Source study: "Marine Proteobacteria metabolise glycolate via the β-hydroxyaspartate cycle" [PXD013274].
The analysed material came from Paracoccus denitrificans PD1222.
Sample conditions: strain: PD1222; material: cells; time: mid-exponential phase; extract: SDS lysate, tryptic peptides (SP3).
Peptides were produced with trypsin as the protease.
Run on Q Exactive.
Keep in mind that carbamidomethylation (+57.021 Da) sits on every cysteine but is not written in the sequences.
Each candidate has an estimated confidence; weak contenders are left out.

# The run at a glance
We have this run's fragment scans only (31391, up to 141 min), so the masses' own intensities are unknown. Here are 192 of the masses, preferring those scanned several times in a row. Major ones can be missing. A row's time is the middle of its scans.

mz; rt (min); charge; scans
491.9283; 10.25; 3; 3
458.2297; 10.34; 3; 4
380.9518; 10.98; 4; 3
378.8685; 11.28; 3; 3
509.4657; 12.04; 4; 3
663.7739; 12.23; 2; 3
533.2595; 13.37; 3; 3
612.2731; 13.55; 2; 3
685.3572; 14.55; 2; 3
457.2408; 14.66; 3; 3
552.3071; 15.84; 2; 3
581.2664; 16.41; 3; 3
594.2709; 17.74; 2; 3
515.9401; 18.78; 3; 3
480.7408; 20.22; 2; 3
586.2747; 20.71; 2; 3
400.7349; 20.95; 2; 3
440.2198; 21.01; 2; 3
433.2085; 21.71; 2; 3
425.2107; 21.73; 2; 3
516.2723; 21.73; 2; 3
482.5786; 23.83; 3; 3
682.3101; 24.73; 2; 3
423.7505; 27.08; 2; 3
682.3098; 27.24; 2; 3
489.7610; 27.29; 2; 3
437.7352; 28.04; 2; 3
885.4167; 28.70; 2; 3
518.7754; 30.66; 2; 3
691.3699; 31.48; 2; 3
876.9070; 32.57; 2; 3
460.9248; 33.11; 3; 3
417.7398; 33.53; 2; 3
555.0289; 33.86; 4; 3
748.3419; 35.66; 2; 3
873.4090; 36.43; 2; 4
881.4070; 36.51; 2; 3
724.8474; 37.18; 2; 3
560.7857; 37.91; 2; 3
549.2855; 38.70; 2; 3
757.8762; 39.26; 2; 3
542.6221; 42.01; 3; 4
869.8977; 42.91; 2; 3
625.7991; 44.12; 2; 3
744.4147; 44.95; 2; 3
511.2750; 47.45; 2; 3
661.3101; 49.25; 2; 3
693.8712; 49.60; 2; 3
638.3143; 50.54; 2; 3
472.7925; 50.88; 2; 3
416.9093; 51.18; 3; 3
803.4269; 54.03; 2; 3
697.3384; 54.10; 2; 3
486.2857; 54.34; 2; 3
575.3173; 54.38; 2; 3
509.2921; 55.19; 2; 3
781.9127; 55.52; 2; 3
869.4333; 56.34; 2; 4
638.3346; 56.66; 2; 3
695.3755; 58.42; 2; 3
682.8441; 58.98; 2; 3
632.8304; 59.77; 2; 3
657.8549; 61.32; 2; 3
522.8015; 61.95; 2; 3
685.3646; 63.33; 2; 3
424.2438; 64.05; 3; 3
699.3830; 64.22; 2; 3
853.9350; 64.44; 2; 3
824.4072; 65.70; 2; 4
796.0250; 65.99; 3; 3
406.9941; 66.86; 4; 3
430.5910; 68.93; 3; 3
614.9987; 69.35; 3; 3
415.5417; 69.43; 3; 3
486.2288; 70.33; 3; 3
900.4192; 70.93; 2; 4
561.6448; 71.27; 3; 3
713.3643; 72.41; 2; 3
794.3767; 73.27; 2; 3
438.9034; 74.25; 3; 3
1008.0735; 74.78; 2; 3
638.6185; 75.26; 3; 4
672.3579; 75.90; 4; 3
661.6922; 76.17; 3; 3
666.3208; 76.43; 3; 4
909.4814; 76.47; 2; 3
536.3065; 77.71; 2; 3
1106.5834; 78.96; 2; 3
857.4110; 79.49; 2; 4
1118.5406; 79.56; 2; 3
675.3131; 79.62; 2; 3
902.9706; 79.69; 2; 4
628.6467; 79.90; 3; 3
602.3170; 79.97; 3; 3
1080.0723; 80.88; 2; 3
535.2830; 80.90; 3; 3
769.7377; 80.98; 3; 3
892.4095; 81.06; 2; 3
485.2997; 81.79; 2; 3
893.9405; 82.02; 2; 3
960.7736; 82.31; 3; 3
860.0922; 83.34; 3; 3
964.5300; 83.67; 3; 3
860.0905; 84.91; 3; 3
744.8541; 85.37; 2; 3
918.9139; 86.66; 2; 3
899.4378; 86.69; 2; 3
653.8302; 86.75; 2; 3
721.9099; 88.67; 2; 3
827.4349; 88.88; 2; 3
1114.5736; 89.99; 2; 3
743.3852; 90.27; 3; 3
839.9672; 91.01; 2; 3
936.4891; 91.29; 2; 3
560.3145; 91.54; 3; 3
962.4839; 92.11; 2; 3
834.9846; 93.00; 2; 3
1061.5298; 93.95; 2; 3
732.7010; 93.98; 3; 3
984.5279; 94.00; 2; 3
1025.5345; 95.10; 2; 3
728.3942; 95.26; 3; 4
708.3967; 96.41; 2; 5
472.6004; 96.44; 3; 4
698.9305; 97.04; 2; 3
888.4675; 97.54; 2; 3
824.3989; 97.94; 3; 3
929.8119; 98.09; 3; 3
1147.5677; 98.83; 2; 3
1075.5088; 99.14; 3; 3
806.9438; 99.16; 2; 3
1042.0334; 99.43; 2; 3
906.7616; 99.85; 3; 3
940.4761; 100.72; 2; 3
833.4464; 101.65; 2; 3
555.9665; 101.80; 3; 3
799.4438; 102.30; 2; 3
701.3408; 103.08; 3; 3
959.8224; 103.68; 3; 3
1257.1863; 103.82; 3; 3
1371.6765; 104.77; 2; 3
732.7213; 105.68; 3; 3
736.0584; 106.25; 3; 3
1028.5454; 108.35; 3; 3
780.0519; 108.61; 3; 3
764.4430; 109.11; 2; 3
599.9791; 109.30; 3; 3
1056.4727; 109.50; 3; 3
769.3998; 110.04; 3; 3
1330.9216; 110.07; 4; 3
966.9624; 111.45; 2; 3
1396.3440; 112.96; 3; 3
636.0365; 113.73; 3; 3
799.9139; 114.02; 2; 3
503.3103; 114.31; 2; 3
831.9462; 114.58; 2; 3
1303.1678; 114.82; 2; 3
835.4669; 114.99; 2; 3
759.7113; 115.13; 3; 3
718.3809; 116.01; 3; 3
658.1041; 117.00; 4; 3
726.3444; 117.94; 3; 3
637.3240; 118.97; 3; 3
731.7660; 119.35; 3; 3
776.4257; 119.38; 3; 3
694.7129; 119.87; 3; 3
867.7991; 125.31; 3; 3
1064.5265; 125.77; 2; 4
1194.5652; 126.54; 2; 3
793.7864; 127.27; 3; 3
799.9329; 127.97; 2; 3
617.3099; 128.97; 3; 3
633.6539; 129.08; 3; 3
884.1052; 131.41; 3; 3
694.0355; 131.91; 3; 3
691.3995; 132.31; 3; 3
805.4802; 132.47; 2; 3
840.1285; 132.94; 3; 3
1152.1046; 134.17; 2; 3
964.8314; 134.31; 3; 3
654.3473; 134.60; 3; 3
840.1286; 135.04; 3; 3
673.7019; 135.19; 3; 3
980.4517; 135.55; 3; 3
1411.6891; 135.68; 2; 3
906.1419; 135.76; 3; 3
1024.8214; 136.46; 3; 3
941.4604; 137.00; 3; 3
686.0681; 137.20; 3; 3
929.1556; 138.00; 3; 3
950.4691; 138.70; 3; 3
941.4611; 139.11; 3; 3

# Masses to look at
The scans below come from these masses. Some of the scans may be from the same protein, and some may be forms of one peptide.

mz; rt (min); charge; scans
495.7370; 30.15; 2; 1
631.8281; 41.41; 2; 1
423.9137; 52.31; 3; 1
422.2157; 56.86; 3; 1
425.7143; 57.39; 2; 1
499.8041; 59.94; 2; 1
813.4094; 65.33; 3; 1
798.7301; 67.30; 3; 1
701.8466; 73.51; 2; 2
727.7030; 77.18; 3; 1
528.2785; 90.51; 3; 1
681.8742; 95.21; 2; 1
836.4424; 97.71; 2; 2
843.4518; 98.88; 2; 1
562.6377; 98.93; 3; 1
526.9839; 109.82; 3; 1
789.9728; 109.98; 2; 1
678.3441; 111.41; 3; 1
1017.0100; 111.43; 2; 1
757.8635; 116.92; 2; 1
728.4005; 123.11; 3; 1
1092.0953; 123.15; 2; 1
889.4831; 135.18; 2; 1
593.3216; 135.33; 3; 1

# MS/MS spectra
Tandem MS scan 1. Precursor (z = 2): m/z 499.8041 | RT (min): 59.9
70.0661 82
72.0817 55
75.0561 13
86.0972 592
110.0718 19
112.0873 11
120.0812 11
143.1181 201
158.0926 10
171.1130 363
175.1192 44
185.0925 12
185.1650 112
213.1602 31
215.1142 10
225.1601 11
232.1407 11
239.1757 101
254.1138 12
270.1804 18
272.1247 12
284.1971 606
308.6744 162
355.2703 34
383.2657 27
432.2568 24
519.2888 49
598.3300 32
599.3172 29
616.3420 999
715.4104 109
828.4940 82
Proposed peptide: GILVPSSLGR
Certainty: 99%
Peak labels: imm(P) at 70.0661, imm(V) at 72.0817, imm(L/I) at 86.0972, imm(R-NH3) at 112.0873, a_2+ at 143.1181, y_1-NH3+ at 158.0926, b_2+ at 171.1130, y_1+ at 175.1192, int. PS at 185.0925, int. LV-CO at 185.1650, int. LV at 213.1602, y_2-NH3+ at 215.1142, y_2+ at 232.1407, int. PSS-H2O at 254.1138, int. PSS at 272.1247, b_3+ at 284.1971, y_6++ at 308.6744, a_4+ at 355.2703, b_4+ at 383.2657, y_4+ at 432.2568, y_5+ at 519.2888, y_6-H2O+ at 598.3300, y_6-NH3+ at 599.3172, y_6+ at 616.3420, y_7+ at 715.4104, y_8+ at 828.4940

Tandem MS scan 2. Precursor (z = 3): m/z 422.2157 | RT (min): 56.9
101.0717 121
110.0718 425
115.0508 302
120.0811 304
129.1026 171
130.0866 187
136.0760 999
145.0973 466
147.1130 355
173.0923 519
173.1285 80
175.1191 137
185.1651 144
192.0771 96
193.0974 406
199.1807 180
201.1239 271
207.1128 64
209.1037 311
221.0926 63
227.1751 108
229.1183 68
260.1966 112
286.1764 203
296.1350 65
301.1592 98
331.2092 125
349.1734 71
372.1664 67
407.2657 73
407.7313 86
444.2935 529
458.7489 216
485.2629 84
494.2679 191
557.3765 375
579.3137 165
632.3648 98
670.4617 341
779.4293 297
Proposed peptide: GGYAHSLGDFIK
Certainty: 99%
Peak labels: imm(H) at 110.0718, b_2+ at 115.0508, imm(F) at 120.0811, y_1-H2O+ at 129.1026, y_1-NH3+ at 130.0866, imm(Y) at 136.0760, y_1+ at 147.1130, int. SL-CO at 173.1285, int. GY-CO at 193.0974, int. SL at 201.1239, int. AH at 209.1037, int. GY at 221.0926, y_2+ at 260.1966, int. AHS at 296.1350, int. YAH at 372.1664, y_3+ at 407.2657, y_8++ at 458.7489, y_9-H2O++ at 485.2629, y_9++ at 494.2679, y_5+ at 579.3137, y_7+ at 779.4293
Looks chimeric with: TALILVGR, charge 2, m/z 421.78; its peaks: b_2+ at 173.0923, y_1+ at 175.1191, b_3+ at 286.1764, y_3+ at 331.2092, y_4+ at 444.2935, y_5+ at 557.3765, y_6+ at 670.4617

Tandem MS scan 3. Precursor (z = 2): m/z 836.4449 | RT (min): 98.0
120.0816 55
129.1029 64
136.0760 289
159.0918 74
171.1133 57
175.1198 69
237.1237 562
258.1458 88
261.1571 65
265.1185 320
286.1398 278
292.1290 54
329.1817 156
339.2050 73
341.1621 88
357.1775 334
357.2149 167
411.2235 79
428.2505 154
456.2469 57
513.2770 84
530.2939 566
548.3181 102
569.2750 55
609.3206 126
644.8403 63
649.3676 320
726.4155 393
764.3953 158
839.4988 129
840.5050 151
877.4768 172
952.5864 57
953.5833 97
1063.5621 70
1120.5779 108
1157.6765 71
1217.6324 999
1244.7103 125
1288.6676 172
Proposed peptide: VNGIAPGWIDTPLYR
Certainty: 99%
Peak labels: imm(Y) at 136.0760, imm(W) at 159.0918, y_1+ at 175.1198, int. GIAP at 339.2050, int. PGW at 341.1621, y_4+ at 548.3181, int. PGWID at 569.2750, y_10++ at 609.3206, y_11++ at 644.8403, y_5+ at 649.3676, y_6+ at 764.3953, y_7+ at 877.4768, y_8+ at 1063.5621, y_9+ at 1120.5779, y_10+ at 1217.6324, y_11+ at 1288.6676

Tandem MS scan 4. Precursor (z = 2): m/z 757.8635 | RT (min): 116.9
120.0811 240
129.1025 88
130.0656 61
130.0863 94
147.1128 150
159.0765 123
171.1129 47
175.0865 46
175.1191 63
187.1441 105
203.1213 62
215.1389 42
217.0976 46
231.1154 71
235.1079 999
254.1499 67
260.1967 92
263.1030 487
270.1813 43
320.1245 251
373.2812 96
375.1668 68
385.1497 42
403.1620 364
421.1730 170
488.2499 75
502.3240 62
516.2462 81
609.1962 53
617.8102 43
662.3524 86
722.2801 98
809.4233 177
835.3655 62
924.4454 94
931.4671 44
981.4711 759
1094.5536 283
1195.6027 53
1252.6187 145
Proposed peptide: DFGTLGDFCELLK
Certainty: 99%
Peak labels: imm(F) at 120.0811, y_1-H2O+ at 129.1025, y_1-NH3+ at 130.0863, y_1+ at 147.1128, int. GT at 159.0765, int. LG at 171.1129, int. TL-CO at 187.1441, int. TL at 215.1389, a_2+ at 235.1079, y_2+ at 260.1967, b_2+ at 263.1030, b_3+ at 320.1245, y_3+ at 373.2812, b_4-H2O+ at 403.1620, b_4+ at 421.1730, y_4+ at 502.3240, b_5-H2O+ at 516.2462, y_11-H2O++ at 617.8102, y_5+ at 662.3524, y_6+ at 809.4233, b_8-H2O+ at 835.3655, y_7+ at 924.4454, y_8+ at 981.4711, y_9+ at 1094.5536, y_10+ at 1195.6027, y_11+ at 1252.6187

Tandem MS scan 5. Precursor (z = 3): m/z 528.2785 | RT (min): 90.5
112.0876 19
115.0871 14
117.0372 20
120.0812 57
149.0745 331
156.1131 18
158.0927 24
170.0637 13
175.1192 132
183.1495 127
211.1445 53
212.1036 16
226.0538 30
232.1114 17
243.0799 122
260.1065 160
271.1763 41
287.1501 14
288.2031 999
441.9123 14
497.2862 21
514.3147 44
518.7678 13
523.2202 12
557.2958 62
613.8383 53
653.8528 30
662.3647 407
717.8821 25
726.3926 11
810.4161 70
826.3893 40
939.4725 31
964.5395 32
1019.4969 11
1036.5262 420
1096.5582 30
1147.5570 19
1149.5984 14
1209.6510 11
Proposed peptide: MQPIFRPYFDLR
Certainty: 99%
Peak labels: imm(R-NH3) at 112.0876, imm(F) at 120.0812, y_1-NH3+ at 158.0927, y_1+ at 175.1192, int. PI-CO at 183.1495, int. PI at 211.1445, a_2+ at 232.1114, b_2-NH3+ at 243.0799, b_2+ at 260.1065, y_2-NH3+ at 271.1763, y_2+ at 288.2031, y_10+++ at 441.9123, int. PIFR at 514.3147, int. PYFD at 523.2202, y_8++ at 557.2958, y_9++ at 613.8383, y_10-NH3++ at 653.8528, y_10++ at 662.3647, y_11-NH3++ at 717.8821, y_11++ at 726.3926, y_6+ at 810.4161, y_8-NH3+ at 1096.5582, y_9-NH3+ at 1209.6510

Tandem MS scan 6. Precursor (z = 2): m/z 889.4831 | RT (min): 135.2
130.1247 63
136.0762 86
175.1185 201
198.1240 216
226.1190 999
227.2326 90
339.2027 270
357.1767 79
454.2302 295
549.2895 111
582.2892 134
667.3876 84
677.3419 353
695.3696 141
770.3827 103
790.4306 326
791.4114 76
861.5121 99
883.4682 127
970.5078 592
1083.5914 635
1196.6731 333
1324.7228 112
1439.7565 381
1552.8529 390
Proposed peptide: PQLDQIISLYSTMLR
Certainty: 99%
Peak labels: imm(Y) at 136.0762, y_1+ at 175.1185, a_2+ at 198.1240, b_2+ at 226.1190, b_3+ at 339.2027, int. QLD at 357.1767, b_4+ at 454.2302, b_5+ at 582.2892, b_6+ at 695.3696, y_6+ at 770.3827, b_7-H2O+ at 790.4306, y_7+ at 883.4682, y_8+ at 970.5078, y_9+ at 1083.5914, y_10+ at 1196.6731, y_11+ at 1324.7228, y_12+ at 1439.7565, y_13+ at 1552.8529

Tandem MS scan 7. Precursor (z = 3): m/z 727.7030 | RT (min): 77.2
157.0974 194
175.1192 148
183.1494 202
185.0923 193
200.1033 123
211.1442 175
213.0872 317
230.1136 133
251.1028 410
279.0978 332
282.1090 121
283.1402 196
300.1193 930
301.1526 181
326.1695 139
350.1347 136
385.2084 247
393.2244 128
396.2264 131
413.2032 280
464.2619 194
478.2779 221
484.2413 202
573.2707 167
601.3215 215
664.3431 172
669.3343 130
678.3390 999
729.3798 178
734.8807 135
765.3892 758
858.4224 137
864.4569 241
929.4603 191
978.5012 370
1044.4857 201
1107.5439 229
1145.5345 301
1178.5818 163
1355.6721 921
Proposed peptide: SPDLAQTIPLTDAEQHAAFR
Certainty: 99%
Peak labels: a_2+ at 157.0974, y_1+ at 175.1192, int. IP-CO at 183.1494, b_2+ at 185.0923, int. AQ at 200.1033, int. IP at 211.1442, int. PD at 213.0872, int. QT at 230.1136, b_3-H2O+ at 282.1090, int. AQT-H2O at 283.1402, b_3+ at 300.1193, int. AQT at 301.1526, int. PDL at 326.1695, a_4+ at 385.2084, y_3+ at 393.2244, b_4+ at 413.2032, y_4+ at 464.2619, b_5+ at 484.2413, y_10++ at 573.2707, y_5+ at 601.3215, y_12-H2O++ at 669.3343, y_12++ at 678.3390, y_6+ at 729.3798, y_13++ at 734.8807, y_7+ at 858.4224, y_8+ at 929.4603, y_9+ at 1044.4857, y_10+ at 1145.5345, y_12+ at 1355.6721

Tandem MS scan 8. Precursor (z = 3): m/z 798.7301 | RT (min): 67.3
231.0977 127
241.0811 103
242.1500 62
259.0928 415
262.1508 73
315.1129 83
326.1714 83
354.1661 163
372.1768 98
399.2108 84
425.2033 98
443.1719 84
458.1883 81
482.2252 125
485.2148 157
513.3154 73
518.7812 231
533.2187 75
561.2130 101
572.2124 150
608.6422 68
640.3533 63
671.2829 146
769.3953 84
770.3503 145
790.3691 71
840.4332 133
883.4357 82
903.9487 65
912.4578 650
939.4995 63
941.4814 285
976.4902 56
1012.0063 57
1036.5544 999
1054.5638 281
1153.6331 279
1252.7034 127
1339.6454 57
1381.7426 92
Proposed peptide: EEIAGAPGCQEVVITAEQLHSR
Certainty: 99%
Peak labels: a_2+ at 231.0977, b_2-H2O+ at 241.0811, int. QL at 242.1500, b_2+ at 259.0928, y_2+ at 262.1508, int. PGC at 315.1129, b_3-H2O+ at 354.1661, b_3+ at 372.1768, y_3+ at 399.2108, b_4-H2O+ at 425.2033, int. PGCQ at 443.1719, b_5-H2O+ at 482.2252, y_9-H2O++ at 518.7812, int. PGCQE at 572.2124, y_5+ at 640.3533, int. PGCQEV at 671.2829, y_6+ at 769.3953, y_7+ at 840.4332, y_16-NH3++ at 903.9487, y_16++ at 912.4578, y_8+ at 941.4814, y_18++ at 976.4902, y_19++ at 1012.0063, y_9-H2O+ at 1036.5544, y_9+ at 1054.5638, y_10+ at 1153.6331, y_11+ at 1252.7034, y_12+ at 1381.7426
Looks chimeric with: WADGMPGGPTNPLGAR, charge 2, m/z 798.88; its peaks: y_5+ at 513.3154, b_5+ at 561.2130, y_10+ at 939.4995, y_14+ at 1339.6454

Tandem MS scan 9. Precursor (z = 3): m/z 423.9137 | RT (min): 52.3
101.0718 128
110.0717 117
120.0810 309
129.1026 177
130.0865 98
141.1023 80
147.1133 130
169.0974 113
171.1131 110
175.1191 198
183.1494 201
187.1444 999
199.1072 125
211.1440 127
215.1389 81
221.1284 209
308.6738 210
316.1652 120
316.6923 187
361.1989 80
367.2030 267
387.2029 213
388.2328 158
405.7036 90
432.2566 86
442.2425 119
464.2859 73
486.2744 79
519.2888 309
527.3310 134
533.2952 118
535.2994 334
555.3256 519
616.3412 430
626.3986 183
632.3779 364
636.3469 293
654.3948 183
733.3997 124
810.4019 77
Compared with scan 1, this peptide measures about 271.13 Da heavier. Recurring here: scan 1's y_1+, y_4+, y_5+, y_6+ and y_6++. Shifted by that mass: scan 1's b_2+ to 442.2425 (b_4+ here), b_3+ to 555.3256 (b_5+ here), b_4+ to 654.3948 (b_6+ here).
Proposed peptide: DRGILVPSSLGR
Certainty: 99%
Peak labels: y_1+ at 175.1191, y_6++ at 308.6738, y_4+ at 432.2566, b_4+ at 442.2425, y_5+ at 519.2888, a_5+ at 527.3310, b_5+ at 555.3256, y_6+ at 616.3412, a_6+ at 626.3986, b_6+ at 654.3948

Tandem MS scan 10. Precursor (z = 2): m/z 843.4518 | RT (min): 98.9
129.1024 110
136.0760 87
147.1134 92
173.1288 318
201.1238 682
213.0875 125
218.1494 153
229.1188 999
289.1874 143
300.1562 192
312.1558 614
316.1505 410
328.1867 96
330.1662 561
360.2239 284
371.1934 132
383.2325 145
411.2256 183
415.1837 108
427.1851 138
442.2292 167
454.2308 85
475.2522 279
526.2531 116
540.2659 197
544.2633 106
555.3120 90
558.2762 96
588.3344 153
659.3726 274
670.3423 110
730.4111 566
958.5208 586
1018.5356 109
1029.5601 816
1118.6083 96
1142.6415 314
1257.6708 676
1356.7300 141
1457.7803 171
Proposed peptide: VETVDLADIAALDAAAK
Certainty: 99%
Peak labels: y_1-H2O+ at 129.1024, y_1+ at 147.1134, a_2+ at 201.1238, y_2+ at 218.1494, b_2+ at 229.1188, y_3+ at 289.1874, int. DLA at 300.1562, b_3-H2O+ at 312.1558, int. TVD at 316.1505, int. VDL at 328.1867, b_3+ at 330.1662, y_4+ at 360.2239, int. ADIA at 371.1934, b_4-H2O+ at 411.2256, int. DLAD at 415.1837, y_5+ at 475.2522, b_5-H2O+ at 526.2531, b_5+ at 544.2633, y_6+ at 588.3344, y_7+ at 659.3726, y_8+ at 730.4111, y_10+ at 958.5208, y_11+ at 1029.5601, y_12+ at 1142.6415, y_13+ at 1257.6708, y_14+ at 1356.7300, y_15+ at 1457.7803

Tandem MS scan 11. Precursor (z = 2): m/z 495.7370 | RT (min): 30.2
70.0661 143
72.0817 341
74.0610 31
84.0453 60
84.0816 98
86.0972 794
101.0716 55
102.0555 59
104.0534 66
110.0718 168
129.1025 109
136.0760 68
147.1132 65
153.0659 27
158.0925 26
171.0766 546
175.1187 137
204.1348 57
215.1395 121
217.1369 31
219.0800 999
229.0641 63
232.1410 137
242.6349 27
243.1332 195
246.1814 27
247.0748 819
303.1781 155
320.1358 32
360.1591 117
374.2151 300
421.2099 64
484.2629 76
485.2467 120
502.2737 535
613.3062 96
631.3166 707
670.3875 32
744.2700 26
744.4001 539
Proposed peptide: DMLEQAAGR
Certainty: 99%
Peak labels: imm(E-H2O) at 84.0453, imm(L/I) at 86.0972, imm(Q) at 101.0716, imm(E) at 102.0555, imm(M) at 104.0534, y_1-NH3+ at 158.0925, y_1+ at 175.1187, int. LE-CO at 215.1395, a_2+ at 219.0800, b_2-H2O+ at 229.0641, y_2+ at 232.1410, int. LE at 243.1332, b_2+ at 247.0748, y_3+ at 303.1781, b_3+ at 360.1591, y_4+ at 374.2151, y_5-NH3+ at 485.2467, y_5+ at 502.2737, y_6-H2O+ at 613.3062, y_6+ at 631.3166, y_7+ at 744.4001

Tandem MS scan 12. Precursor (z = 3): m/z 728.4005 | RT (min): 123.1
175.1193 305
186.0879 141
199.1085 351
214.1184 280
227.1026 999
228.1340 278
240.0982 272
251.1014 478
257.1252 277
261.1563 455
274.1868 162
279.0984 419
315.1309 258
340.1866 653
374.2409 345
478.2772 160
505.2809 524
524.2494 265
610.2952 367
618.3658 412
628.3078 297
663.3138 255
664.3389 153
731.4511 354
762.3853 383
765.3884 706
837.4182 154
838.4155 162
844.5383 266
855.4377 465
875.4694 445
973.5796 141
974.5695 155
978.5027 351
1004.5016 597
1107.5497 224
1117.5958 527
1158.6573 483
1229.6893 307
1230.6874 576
Proposed peptide: QQVNASINVAGQELLLMLNK
Certainty: 99%
Peak labels: int. VAG at 228.1340, b_2-NH3+ at 240.0982, b_2+ at 257.1252, y_2+ at 261.1563, int. GQE at 315.1309, y_3+ at 374.2409, y_4+ at 505.2809, b_5-NH3+ at 524.2494, b_6-H2O+ at 610.2952, y_5+ at 618.3658, b_6+ at 628.3078, y_6+ at 731.4511, b_8-H2O+ at 837.4182, b_8-NH3+ at 838.4155, y_7+ at 844.5383, b_8+ at 855.4377, y_8+ at 973.5796, y_10+ at 1158.6573, y_11+ at 1229.6893
Looks chimeric with: DYAENVTADFGVR, charge 2, m/z 728.84; its peaks: y_1+ at 175.1193, y_2+ at 274.1868, b_2+ at 279.0984, y_4+ at 478.2772, y_6+ at 664.3389, y_7+ at 765.3884, y_9+ at 978.5027, y_10+ at 1107.5497

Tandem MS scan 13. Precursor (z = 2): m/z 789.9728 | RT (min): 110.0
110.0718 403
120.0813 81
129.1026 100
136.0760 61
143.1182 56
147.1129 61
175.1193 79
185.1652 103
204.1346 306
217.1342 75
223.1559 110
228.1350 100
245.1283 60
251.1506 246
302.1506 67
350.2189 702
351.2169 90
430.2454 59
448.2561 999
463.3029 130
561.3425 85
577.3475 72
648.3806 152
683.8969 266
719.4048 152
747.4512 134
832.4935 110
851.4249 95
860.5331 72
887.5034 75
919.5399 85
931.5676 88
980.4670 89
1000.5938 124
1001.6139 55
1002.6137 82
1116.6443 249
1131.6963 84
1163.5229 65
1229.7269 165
Proposed peptide: VIHLNAVLSALPFGK
Certainty: 99%
Peak labels: imm(H) at 110.0718, imm(F) at 120.0813, y_1-H2O+ at 129.1026, y_1+ at 147.1129, a_2+ at 185.1652, y_2+ at 204.1346, int. PF-CO at 217.1342, int. IH-CO at 223.1559, int. LN at 228.1350, int. PF at 245.1283, int. IH at 251.1506, int. PFG at 302.1506, b_3+ at 350.2189, y_4-H2O+ at 430.2454, y_4+ at 448.2561, b_4+ at 463.3029, y_5+ at 561.3425, b_5+ at 577.3475, b_6+ at 648.3806, y_13++ at 683.8969, y_7+ at 719.4048, b_7+ at 747.4512, y_8+ at 832.4935, b_8+ at 860.5331, y_9+ at 931.5676, b_10-H2O+ at 1000.5938, y_11+ at 1116.6443, b_11+ at 1131.6963, y_12+ at 1229.7269

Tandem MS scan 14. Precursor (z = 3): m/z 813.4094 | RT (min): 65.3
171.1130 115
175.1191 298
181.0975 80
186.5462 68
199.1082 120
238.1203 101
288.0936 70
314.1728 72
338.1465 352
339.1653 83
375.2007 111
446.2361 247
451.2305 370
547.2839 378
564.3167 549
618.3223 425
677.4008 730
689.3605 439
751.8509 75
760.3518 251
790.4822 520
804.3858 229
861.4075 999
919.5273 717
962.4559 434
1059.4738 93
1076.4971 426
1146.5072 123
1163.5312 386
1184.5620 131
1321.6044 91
Proposed peptide: EAHLLLIEPTGTSNTGDAATAAER
Certainty: 98%
Peak labels: int. PT-CO at 171.1130, y_1+ at 175.1191, int. PT-H2O at 181.0975, int. PT at 199.1082, b_3+ at 338.1465, y_3+ at 375.2007, y_4+ at 446.2361, b_4+ at 451.2305, y_5+ at 547.2839, b_5+ at 564.3167, y_6+ at 618.3223, b_6+ at 677.4008, y_7+ at 689.3605, y_16++ at 760.3518, b_7+ at 790.4822, y_8+ at 804.3858, y_9+ at 861.4075, b_8+ at 919.5273, y_10+ at 962.4559, y_11-NH3+ at 1059.4738, y_11+ at 1076.4971, y_12-NH3+ at 1146.5072, y_12+ at 1163.5312, y_14+ at 1321.6044

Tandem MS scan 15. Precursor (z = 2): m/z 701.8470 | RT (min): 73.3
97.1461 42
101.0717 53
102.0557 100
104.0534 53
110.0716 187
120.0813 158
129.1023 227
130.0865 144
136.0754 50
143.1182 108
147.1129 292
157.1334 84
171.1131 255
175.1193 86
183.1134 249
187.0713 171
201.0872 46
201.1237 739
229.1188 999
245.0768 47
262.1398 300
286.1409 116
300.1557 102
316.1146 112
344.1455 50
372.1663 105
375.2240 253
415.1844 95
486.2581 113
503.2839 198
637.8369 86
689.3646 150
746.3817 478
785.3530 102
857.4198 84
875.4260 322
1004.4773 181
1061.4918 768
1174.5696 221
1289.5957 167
Proposed peptide: LDLGEEGWQLDK
Certainty: 99%
Peak labels: imm(Q) at 101.0717, imm(E) at 102.0557, y_1-H2O+ at 129.1023, y_1-NH3+ at 130.0865, int. LG-CO at 143.1182, y_1+ at 147.1129, int. LG at 171.1131, int. GE at 187.0713, a_2+ at 201.1237, b_2+ at 229.1188, y_2+ at 262.1398, int. DLG at 286.1409, int. LGE at 300.1557, int. GEE at 316.1146, int. GWQ at 372.1663, y_3+ at 375.2240, int. DLGE at 415.1844, y_4-NH3+ at 486.2581, y_4+ at 503.2839, y_5+ at 689.3646, y_6+ at 746.3817, y_7-H2O+ at 857.4198, y_7+ at 875.4260, y_8+ at 1004.4773, y_9+ at 1061.4918, y_10+ at 1174.5696, y_11+ at 1289.5957

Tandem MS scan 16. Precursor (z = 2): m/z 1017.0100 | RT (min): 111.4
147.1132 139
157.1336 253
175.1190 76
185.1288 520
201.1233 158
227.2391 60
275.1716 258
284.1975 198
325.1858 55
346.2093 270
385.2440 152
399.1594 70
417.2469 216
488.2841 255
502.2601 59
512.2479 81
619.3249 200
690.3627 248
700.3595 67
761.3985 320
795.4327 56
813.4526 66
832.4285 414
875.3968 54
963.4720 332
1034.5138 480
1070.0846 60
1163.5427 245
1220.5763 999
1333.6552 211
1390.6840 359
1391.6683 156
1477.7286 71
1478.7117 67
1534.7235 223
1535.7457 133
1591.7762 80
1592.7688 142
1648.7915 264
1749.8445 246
Proposed peptide: ALVTGGGSGLGEAMAAAMAAAGAK
Certainty: 99%
Peak labels: y_1+ at 147.1132, a_2+ at 157.1336, b_2+ at 185.1288, y_2-NH3+ at 201.1233, y_3+ at 275.1716, b_3+ at 284.1975, y_4+ at 346.2093, b_4+ at 385.2440, y_5+ at 417.2469, y_6+ at 488.2841, y_7+ at 619.3249, y_8+ at 690.3627, b_9+ at 700.3595, y_9+ at 761.3985, b_10-H2O+ at 795.4327, b_10+ at 813.4526, y_10+ at 832.4285, y_11+ at 963.4720, y_12+ at 1034.5138, y_13+ at 1163.5427, y_14+ at 1220.5763, y_15+ at 1333.6552, y_16+ at 1390.6840, y_17+ at 1477.7286, y_18+ at 1534.7235, y_19+ at 1591.7762, y_19+ 13C at 1592.7688, y_20+ at 1648.7915, y_21+ at 1749.8445

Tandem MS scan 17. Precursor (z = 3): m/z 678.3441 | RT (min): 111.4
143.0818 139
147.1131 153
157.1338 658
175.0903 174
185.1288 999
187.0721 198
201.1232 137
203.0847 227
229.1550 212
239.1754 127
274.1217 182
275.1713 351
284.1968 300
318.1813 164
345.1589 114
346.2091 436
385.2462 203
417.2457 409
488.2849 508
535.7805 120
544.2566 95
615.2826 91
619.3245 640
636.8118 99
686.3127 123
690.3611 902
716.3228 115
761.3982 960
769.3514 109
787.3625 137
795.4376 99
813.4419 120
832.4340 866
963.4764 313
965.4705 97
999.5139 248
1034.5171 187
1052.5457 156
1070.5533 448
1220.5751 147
Same neutral mass as scan 16, at another charge and at about the same time. The peaks in common include that scan's y_6+, y_7+, y_8+, y_9+, y_10+, y_11+, y_12+ and y_14+.
Proposed peptide: ALVTGGGSGLGEAMAAAMAAAGAK
Certainty: 99%
Peak labels: int. AA at 143.0818, y_1+ at 147.1131, a_2+ at 157.1338, int. AM-CO at 175.0903, b_2+ at 185.1288, int. GE at 187.0721, y_2-NH3+ at 201.1232, int. AM at 203.0847, int. AMA at 274.1217, y_3+ at 275.1713, b_3+ at 284.1968, int. AMAA at 345.1589, y_4+ at 346.2091, b_4+ at 385.2462, y_5+ at 417.2457, y_6+ at 488.2849, y_7+ at 619.3245, y_8+ at 690.3611, y_9+ at 761.3982, b_10-H2O+ at 795.4376, b_10+ at 813.4419, y_10+ at 832.4340, y_11+ at 963.4764, b_12+ at 999.5139, y_12+ at 1034.5171, b_13-H2O+ at 1052.5457, b_13+ at 1070.5533, y_14+ at 1220.5751

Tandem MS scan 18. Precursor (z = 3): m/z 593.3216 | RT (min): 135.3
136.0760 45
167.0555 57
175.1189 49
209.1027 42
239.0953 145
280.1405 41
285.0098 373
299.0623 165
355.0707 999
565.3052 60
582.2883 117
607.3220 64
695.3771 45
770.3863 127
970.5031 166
Same neutral mass as scan 6, in a different charge state and at about the same time. The peaks in common include scan 6's b_5+, b_6+, y_1+, y_6+ and y_8+.
Proposed peptide: PQLDQIISLYSTMLR
Certainty: 90%
Peak labels: imm(Y) at 136.0760, y_1+ at 175.1189, b_5+ at 582.2883, y_5+ at 607.3220, b_6+ at 695.3771, y_6+ at 770.3863, y_8+ at 970.5031

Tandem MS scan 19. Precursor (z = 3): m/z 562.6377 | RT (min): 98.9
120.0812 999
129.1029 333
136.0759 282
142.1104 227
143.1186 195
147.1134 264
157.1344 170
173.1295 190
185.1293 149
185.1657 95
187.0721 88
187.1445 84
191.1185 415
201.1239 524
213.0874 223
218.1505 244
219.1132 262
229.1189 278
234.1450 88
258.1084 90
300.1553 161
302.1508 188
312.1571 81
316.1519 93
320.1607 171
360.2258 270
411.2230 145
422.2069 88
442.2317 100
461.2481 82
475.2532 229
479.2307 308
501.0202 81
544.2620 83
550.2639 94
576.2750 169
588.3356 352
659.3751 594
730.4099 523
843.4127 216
Same neutral mass as scan 10, in a different charge state and at about the same time. Recurring here: scan 10's b_5+, y_1+, y_2+, y_4+, y_5+, y_6+, y_7+ and y_8+.
Proposed peptide: VETVDLADIAALDAAAK
Certainty: 99%
Peak labels: y_1-H2O+ at 129.1029, y_1+ at 147.1134, int. LA-CO at 157.1344, int. LA at 185.1293, int. AD at 187.0721, a_2+ at 201.1239, y_2+ at 218.1505, b_2+ at 229.1189, int. DAA at 258.1084, int. DLA at 300.1553, b_3-H2O+ at 312.1571, int. TVD at 316.1519, y_4+ at 360.2258, b_4-H2O+ at 411.2230, y_5+ at 475.2532, b_5+ at 544.2620, y_6+ at 588.3356, y_7+ at 659.3751, y_8+ at 730.4099, b_8+ at 843.4127

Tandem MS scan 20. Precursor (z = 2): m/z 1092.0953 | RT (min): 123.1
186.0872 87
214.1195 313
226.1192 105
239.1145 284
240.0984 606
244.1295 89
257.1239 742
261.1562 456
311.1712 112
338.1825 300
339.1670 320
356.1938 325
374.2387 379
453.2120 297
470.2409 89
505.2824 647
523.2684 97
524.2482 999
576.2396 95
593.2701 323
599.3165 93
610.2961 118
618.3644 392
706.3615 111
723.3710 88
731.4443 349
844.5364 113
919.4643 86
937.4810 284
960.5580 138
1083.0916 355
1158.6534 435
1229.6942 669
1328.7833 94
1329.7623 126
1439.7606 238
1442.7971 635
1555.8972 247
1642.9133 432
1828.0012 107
Same neutral mass as scan 12, at another charge and at about the same time. Shared peaks include that scan's y_2+, y_3+, y_4+, y_5+, y_6+, y_7+, y_10+ and y_11+.
Proposed peptide: QQVNASINVAGQELLLMLNK
Certainty: 99%
Peak labels: int. NA at 186.0872, int. VN at 214.1195, b_2-H2O+ at 239.1145, b_2-NH3+ at 240.0984, y_2-NH3+ at 244.1295, b_2+ at 257.1239, y_2+ at 261.1562, b_3-H2O+ at 338.1825, b_3-NH3+ at 339.1670, b_3+ at 356.1938, y_3+ at 374.2387, b_4-NH3+ at 453.2120, b_4+ at 470.2409, y_4+ at 505.2824, b_5-H2O+ at 523.2684, b_5-NH3+ at 524.2482, b_6-H2O+ at 610.2961, y_5+ at 618.3644, b_7-H2O+ at 723.3710, y_6+ at 731.4443, y_7+ at 844.5364, b_9-NH3+ at 937.4810, parent-H2O++ at 1083.0916, y_10+ at 1158.6534, y_11+ at 1229.6942, y_12+ at 1328.7833, y_13+ at 1442.7971, y_14+ at 1555.8972, y_15+ at 1642.9133, y_17+ at 1828.0012

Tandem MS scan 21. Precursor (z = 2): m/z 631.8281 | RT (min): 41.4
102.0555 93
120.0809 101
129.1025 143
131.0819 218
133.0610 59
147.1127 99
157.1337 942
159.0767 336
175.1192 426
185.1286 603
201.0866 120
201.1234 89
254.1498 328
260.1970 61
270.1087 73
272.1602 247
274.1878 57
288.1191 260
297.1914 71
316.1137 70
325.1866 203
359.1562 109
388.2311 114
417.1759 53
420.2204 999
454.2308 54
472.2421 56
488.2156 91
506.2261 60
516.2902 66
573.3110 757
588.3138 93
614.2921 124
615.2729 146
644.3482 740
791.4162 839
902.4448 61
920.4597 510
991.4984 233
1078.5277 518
Proposed peptide: ALSAEFAGQNVR
Certainty: 99%
Peak labels: imm(E) at 102.0555, imm(F) at 120.0809, int. SA-CO at 131.0819, a_2+ at 157.1337, int. SA at 159.0767, y_1+ at 175.1192, b_2+ at 185.1286, int. AE at 201.0866, int. LS at 201.1234, b_3-H2O+ at 254.1498, int. SAE-H2O at 270.1087, b_3+ at 272.1602, y_2+ at 274.1878, int. SAE at 288.1191, b_4-H2O+ at 325.1866, y_3+ at 388.2311, b_5-H2O+ at 454.2308, b_5+ at 472.2421, y_4+ at 516.2902, y_5+ at 573.3110, y_6+ at 644.3482, y_7+ at 791.4162, y_8-H2O+ at 902.4448, y_8+ at 920.4597, y_9+ at 991.4984, y_10+ at 1078.5277

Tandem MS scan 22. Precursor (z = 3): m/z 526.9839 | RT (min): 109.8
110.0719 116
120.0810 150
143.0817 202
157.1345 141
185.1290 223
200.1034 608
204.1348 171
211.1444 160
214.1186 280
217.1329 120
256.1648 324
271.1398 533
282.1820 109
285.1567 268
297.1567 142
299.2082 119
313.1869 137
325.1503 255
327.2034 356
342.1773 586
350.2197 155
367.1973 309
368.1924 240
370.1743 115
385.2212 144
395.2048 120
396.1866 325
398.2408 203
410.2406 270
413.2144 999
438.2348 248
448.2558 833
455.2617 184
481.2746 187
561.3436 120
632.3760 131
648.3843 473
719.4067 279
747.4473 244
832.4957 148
The same neutral mass as scan 13, at another charge and at about the same time. The peaks in common include that scan's b_3+, b_6+, b_7+, y_2+, y_4+, y_5+, y_7+ and y_8+.
Proposed peptide: VIHLNAVLSALPFGK
Certainty: 99%
Peak labels: imm(H) at 110.0719, imm(F) at 120.0810, y_2+ at 204.1348, int. ALP at 282.1820, int. NAV at 285.1567, b_3+ at 350.2197, int. LNAV at 398.2408, y_4+ at 448.2558, y_5+ at 561.3436, y_6+ at 632.3760, b_6+ at 648.3843, y_7+ at 719.4067, b_7+ at 747.4473, y_8+ at 832.4957

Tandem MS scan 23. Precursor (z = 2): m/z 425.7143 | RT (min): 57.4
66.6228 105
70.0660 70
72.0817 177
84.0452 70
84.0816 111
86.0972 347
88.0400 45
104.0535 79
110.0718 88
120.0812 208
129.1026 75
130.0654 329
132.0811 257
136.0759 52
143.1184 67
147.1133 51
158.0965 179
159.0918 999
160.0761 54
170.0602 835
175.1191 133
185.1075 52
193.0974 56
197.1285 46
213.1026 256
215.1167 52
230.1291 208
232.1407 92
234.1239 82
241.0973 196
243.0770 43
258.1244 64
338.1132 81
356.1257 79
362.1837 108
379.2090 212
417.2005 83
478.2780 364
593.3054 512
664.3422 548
Proposed peptide: WADVFGR
Certainty: 99%
Peak labels: imm(V) at 72.0817, imm(D) at 88.0400, imm(F) at 120.0812, imm(W) at 159.0918, y_1+ at 175.1191, y_2-NH3+ at 215.1167, a_2+ at 230.1291, y_2+ at 232.1407, b_2+ at 258.1244, y_3-NH3+ at 362.1837, y_3+ at 379.2090, parent-NH3++ at 417.2005, y_4+ at 478.2780, y_5+ at 593.3054, y_6+ at 664.3422

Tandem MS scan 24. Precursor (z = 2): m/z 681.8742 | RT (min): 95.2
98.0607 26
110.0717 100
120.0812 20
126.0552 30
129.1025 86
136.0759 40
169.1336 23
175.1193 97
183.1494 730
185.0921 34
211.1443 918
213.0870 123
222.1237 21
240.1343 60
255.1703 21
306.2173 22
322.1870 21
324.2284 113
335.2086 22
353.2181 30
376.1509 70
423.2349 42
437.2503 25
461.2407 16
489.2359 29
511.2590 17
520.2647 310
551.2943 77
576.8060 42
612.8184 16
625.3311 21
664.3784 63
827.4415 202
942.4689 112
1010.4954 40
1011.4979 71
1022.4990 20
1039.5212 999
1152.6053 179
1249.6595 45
Proposed peptide: LPLPDYIQTFR
Certainty: 99%
Peak labels: imm(F) at 120.0812, imm(Y) at 136.0759, y_1+ at 175.1193, a_2+ at 183.1494, int. PD-CO at 185.0921, b_2+ at 211.1443, int. PD at 213.0870, b_3-H2O+ at 306.2173, y_2+ at 322.1870, b_3+ at 324.2284, int. PDY at 376.1509, y_3+ at 423.2349, int. LPDY at 489.2359, y_8-H2O++ at 511.2590, y_8++ at 520.2647, y_4+ at 551.2943, y_9++ at 576.8060, y_10++ at 625.3311, y_5+ at 664.3784, y_6+ at 827.4415, y_7+ at 942.4689, y_8-NH3+ at 1022.4990, y_8+ at 1039.5212, y_9+ at 1152.6053, y_10+ at 1249.6595

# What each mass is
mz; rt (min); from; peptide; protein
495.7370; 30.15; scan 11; DMLEQAAGR; Short-chain dehydrogenase/reductase SDR (A1BBU8)
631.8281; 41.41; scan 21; ALSAEFAGQNVR; Short-chain dehydrogenase/reductase SDR (A1BBU8)
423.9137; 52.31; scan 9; DRGILVPSSLGR; Sulfotransferase domain-containing protein (A1BC44)
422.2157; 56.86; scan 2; GGYAHSLGDFIK; Sulfotransferase domain-containing protein (A1BC44)
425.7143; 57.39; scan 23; WADVFGR; Sulfotransferase domain-containing protein (A1BC44)
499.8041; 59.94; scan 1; GILVPSSLGR; Sulfotransferase domain-containing protein (A1BC44)
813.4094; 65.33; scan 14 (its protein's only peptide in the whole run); EAHLLLIEPTGTSNTGDAATAAER; Cupin 2, conserved barrel domain protein (A1BAU7) (rests on one peptide)
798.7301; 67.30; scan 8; EEIAGAPGCQEVVITAEQLHSR; Sulfotransferase domain-containing protein (A1BC44)
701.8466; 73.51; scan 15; LDLGEEGWQLDK; Sulfotransferase domain-containing protein (A1BC44)
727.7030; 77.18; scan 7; SPDLAQTIPLTDAEQHAAFR; Sulfotransferase domain-containing protein (A1BC44)
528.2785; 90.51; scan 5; MQPIFRPYFDLR; Sulfotransferase domain-containing protein (A1BC44)
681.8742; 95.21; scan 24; LPLPDYIQTFR; Sulfotransferase domain-containing protein (A1BC44)
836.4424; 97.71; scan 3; VNGIAPGWIDTPLYR; Short-chain dehydrogenase/reductase SDR (A1BBU8)
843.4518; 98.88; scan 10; VETVDLADIAALDAAAK; Short-chain dehydrogenase/reductase SDR (A1BBU8)
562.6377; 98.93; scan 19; VETVDLADIAALDAAAK; Short-chain dehydrogenase/reductase SDR (A1BBU8)
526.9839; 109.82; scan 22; VIHLNAVLSALPFGK; Sulfotransferase domain-containing protein (A1BC44)
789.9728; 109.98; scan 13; VIHLNAVLSALPFGK; Sulfotransferase domain-containing protein (A1BC44)
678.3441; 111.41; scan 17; ALVTGGGSGLGEAMAAAMAAAGAK; Short-chain dehydrogenase/reductase SDR (A1BBU8)
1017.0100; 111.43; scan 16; ALVTGGGSGLGEAMAAAMAAAGAK; Short-chain dehydrogenase/reductase SDR (A1BBU8)
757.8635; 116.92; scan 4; DFGTLGDFCELLK; Sulfotransferase domain-containing protein (A1BC44)
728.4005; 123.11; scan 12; QQVNASINVAGQELLLMLNK; Sulfotransferase domain-containing protein (A1BC44)
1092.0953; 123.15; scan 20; QQVNASINVAGQELLLMLNK; Sulfotransferase domain-containing protein (A1BC44)
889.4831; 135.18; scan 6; PQLDQIISLYSTMLR; Sulfotransferase domain-containing protein (A1BC44)
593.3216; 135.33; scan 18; PQLDQIISLYSTMLR; Sulfotransferase domain-containing protein (A1BC44)

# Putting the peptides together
- Scans 1, 2, 4, 5, 6, 7, 8, 9, 12, 13, 15, 18, 20, 22, 23 and 24: 13 peptides of Sulfotransferase domain-containing protein (Pden_5028, A1BC44). These scans cover residues 56-102, 111-143, 161-187, 190-201, 207-213 and 227-271 of its 336 residues.
- Scans 3, 10, 11, 16, 17, 19 and 21: 5 peptides of Short-chain dehydrogenase/reductase SDR (Pden_4932, A1BBU8). These scans cover residues 16-39, 48-56, 62-78 and 171-197 of its 255 residues.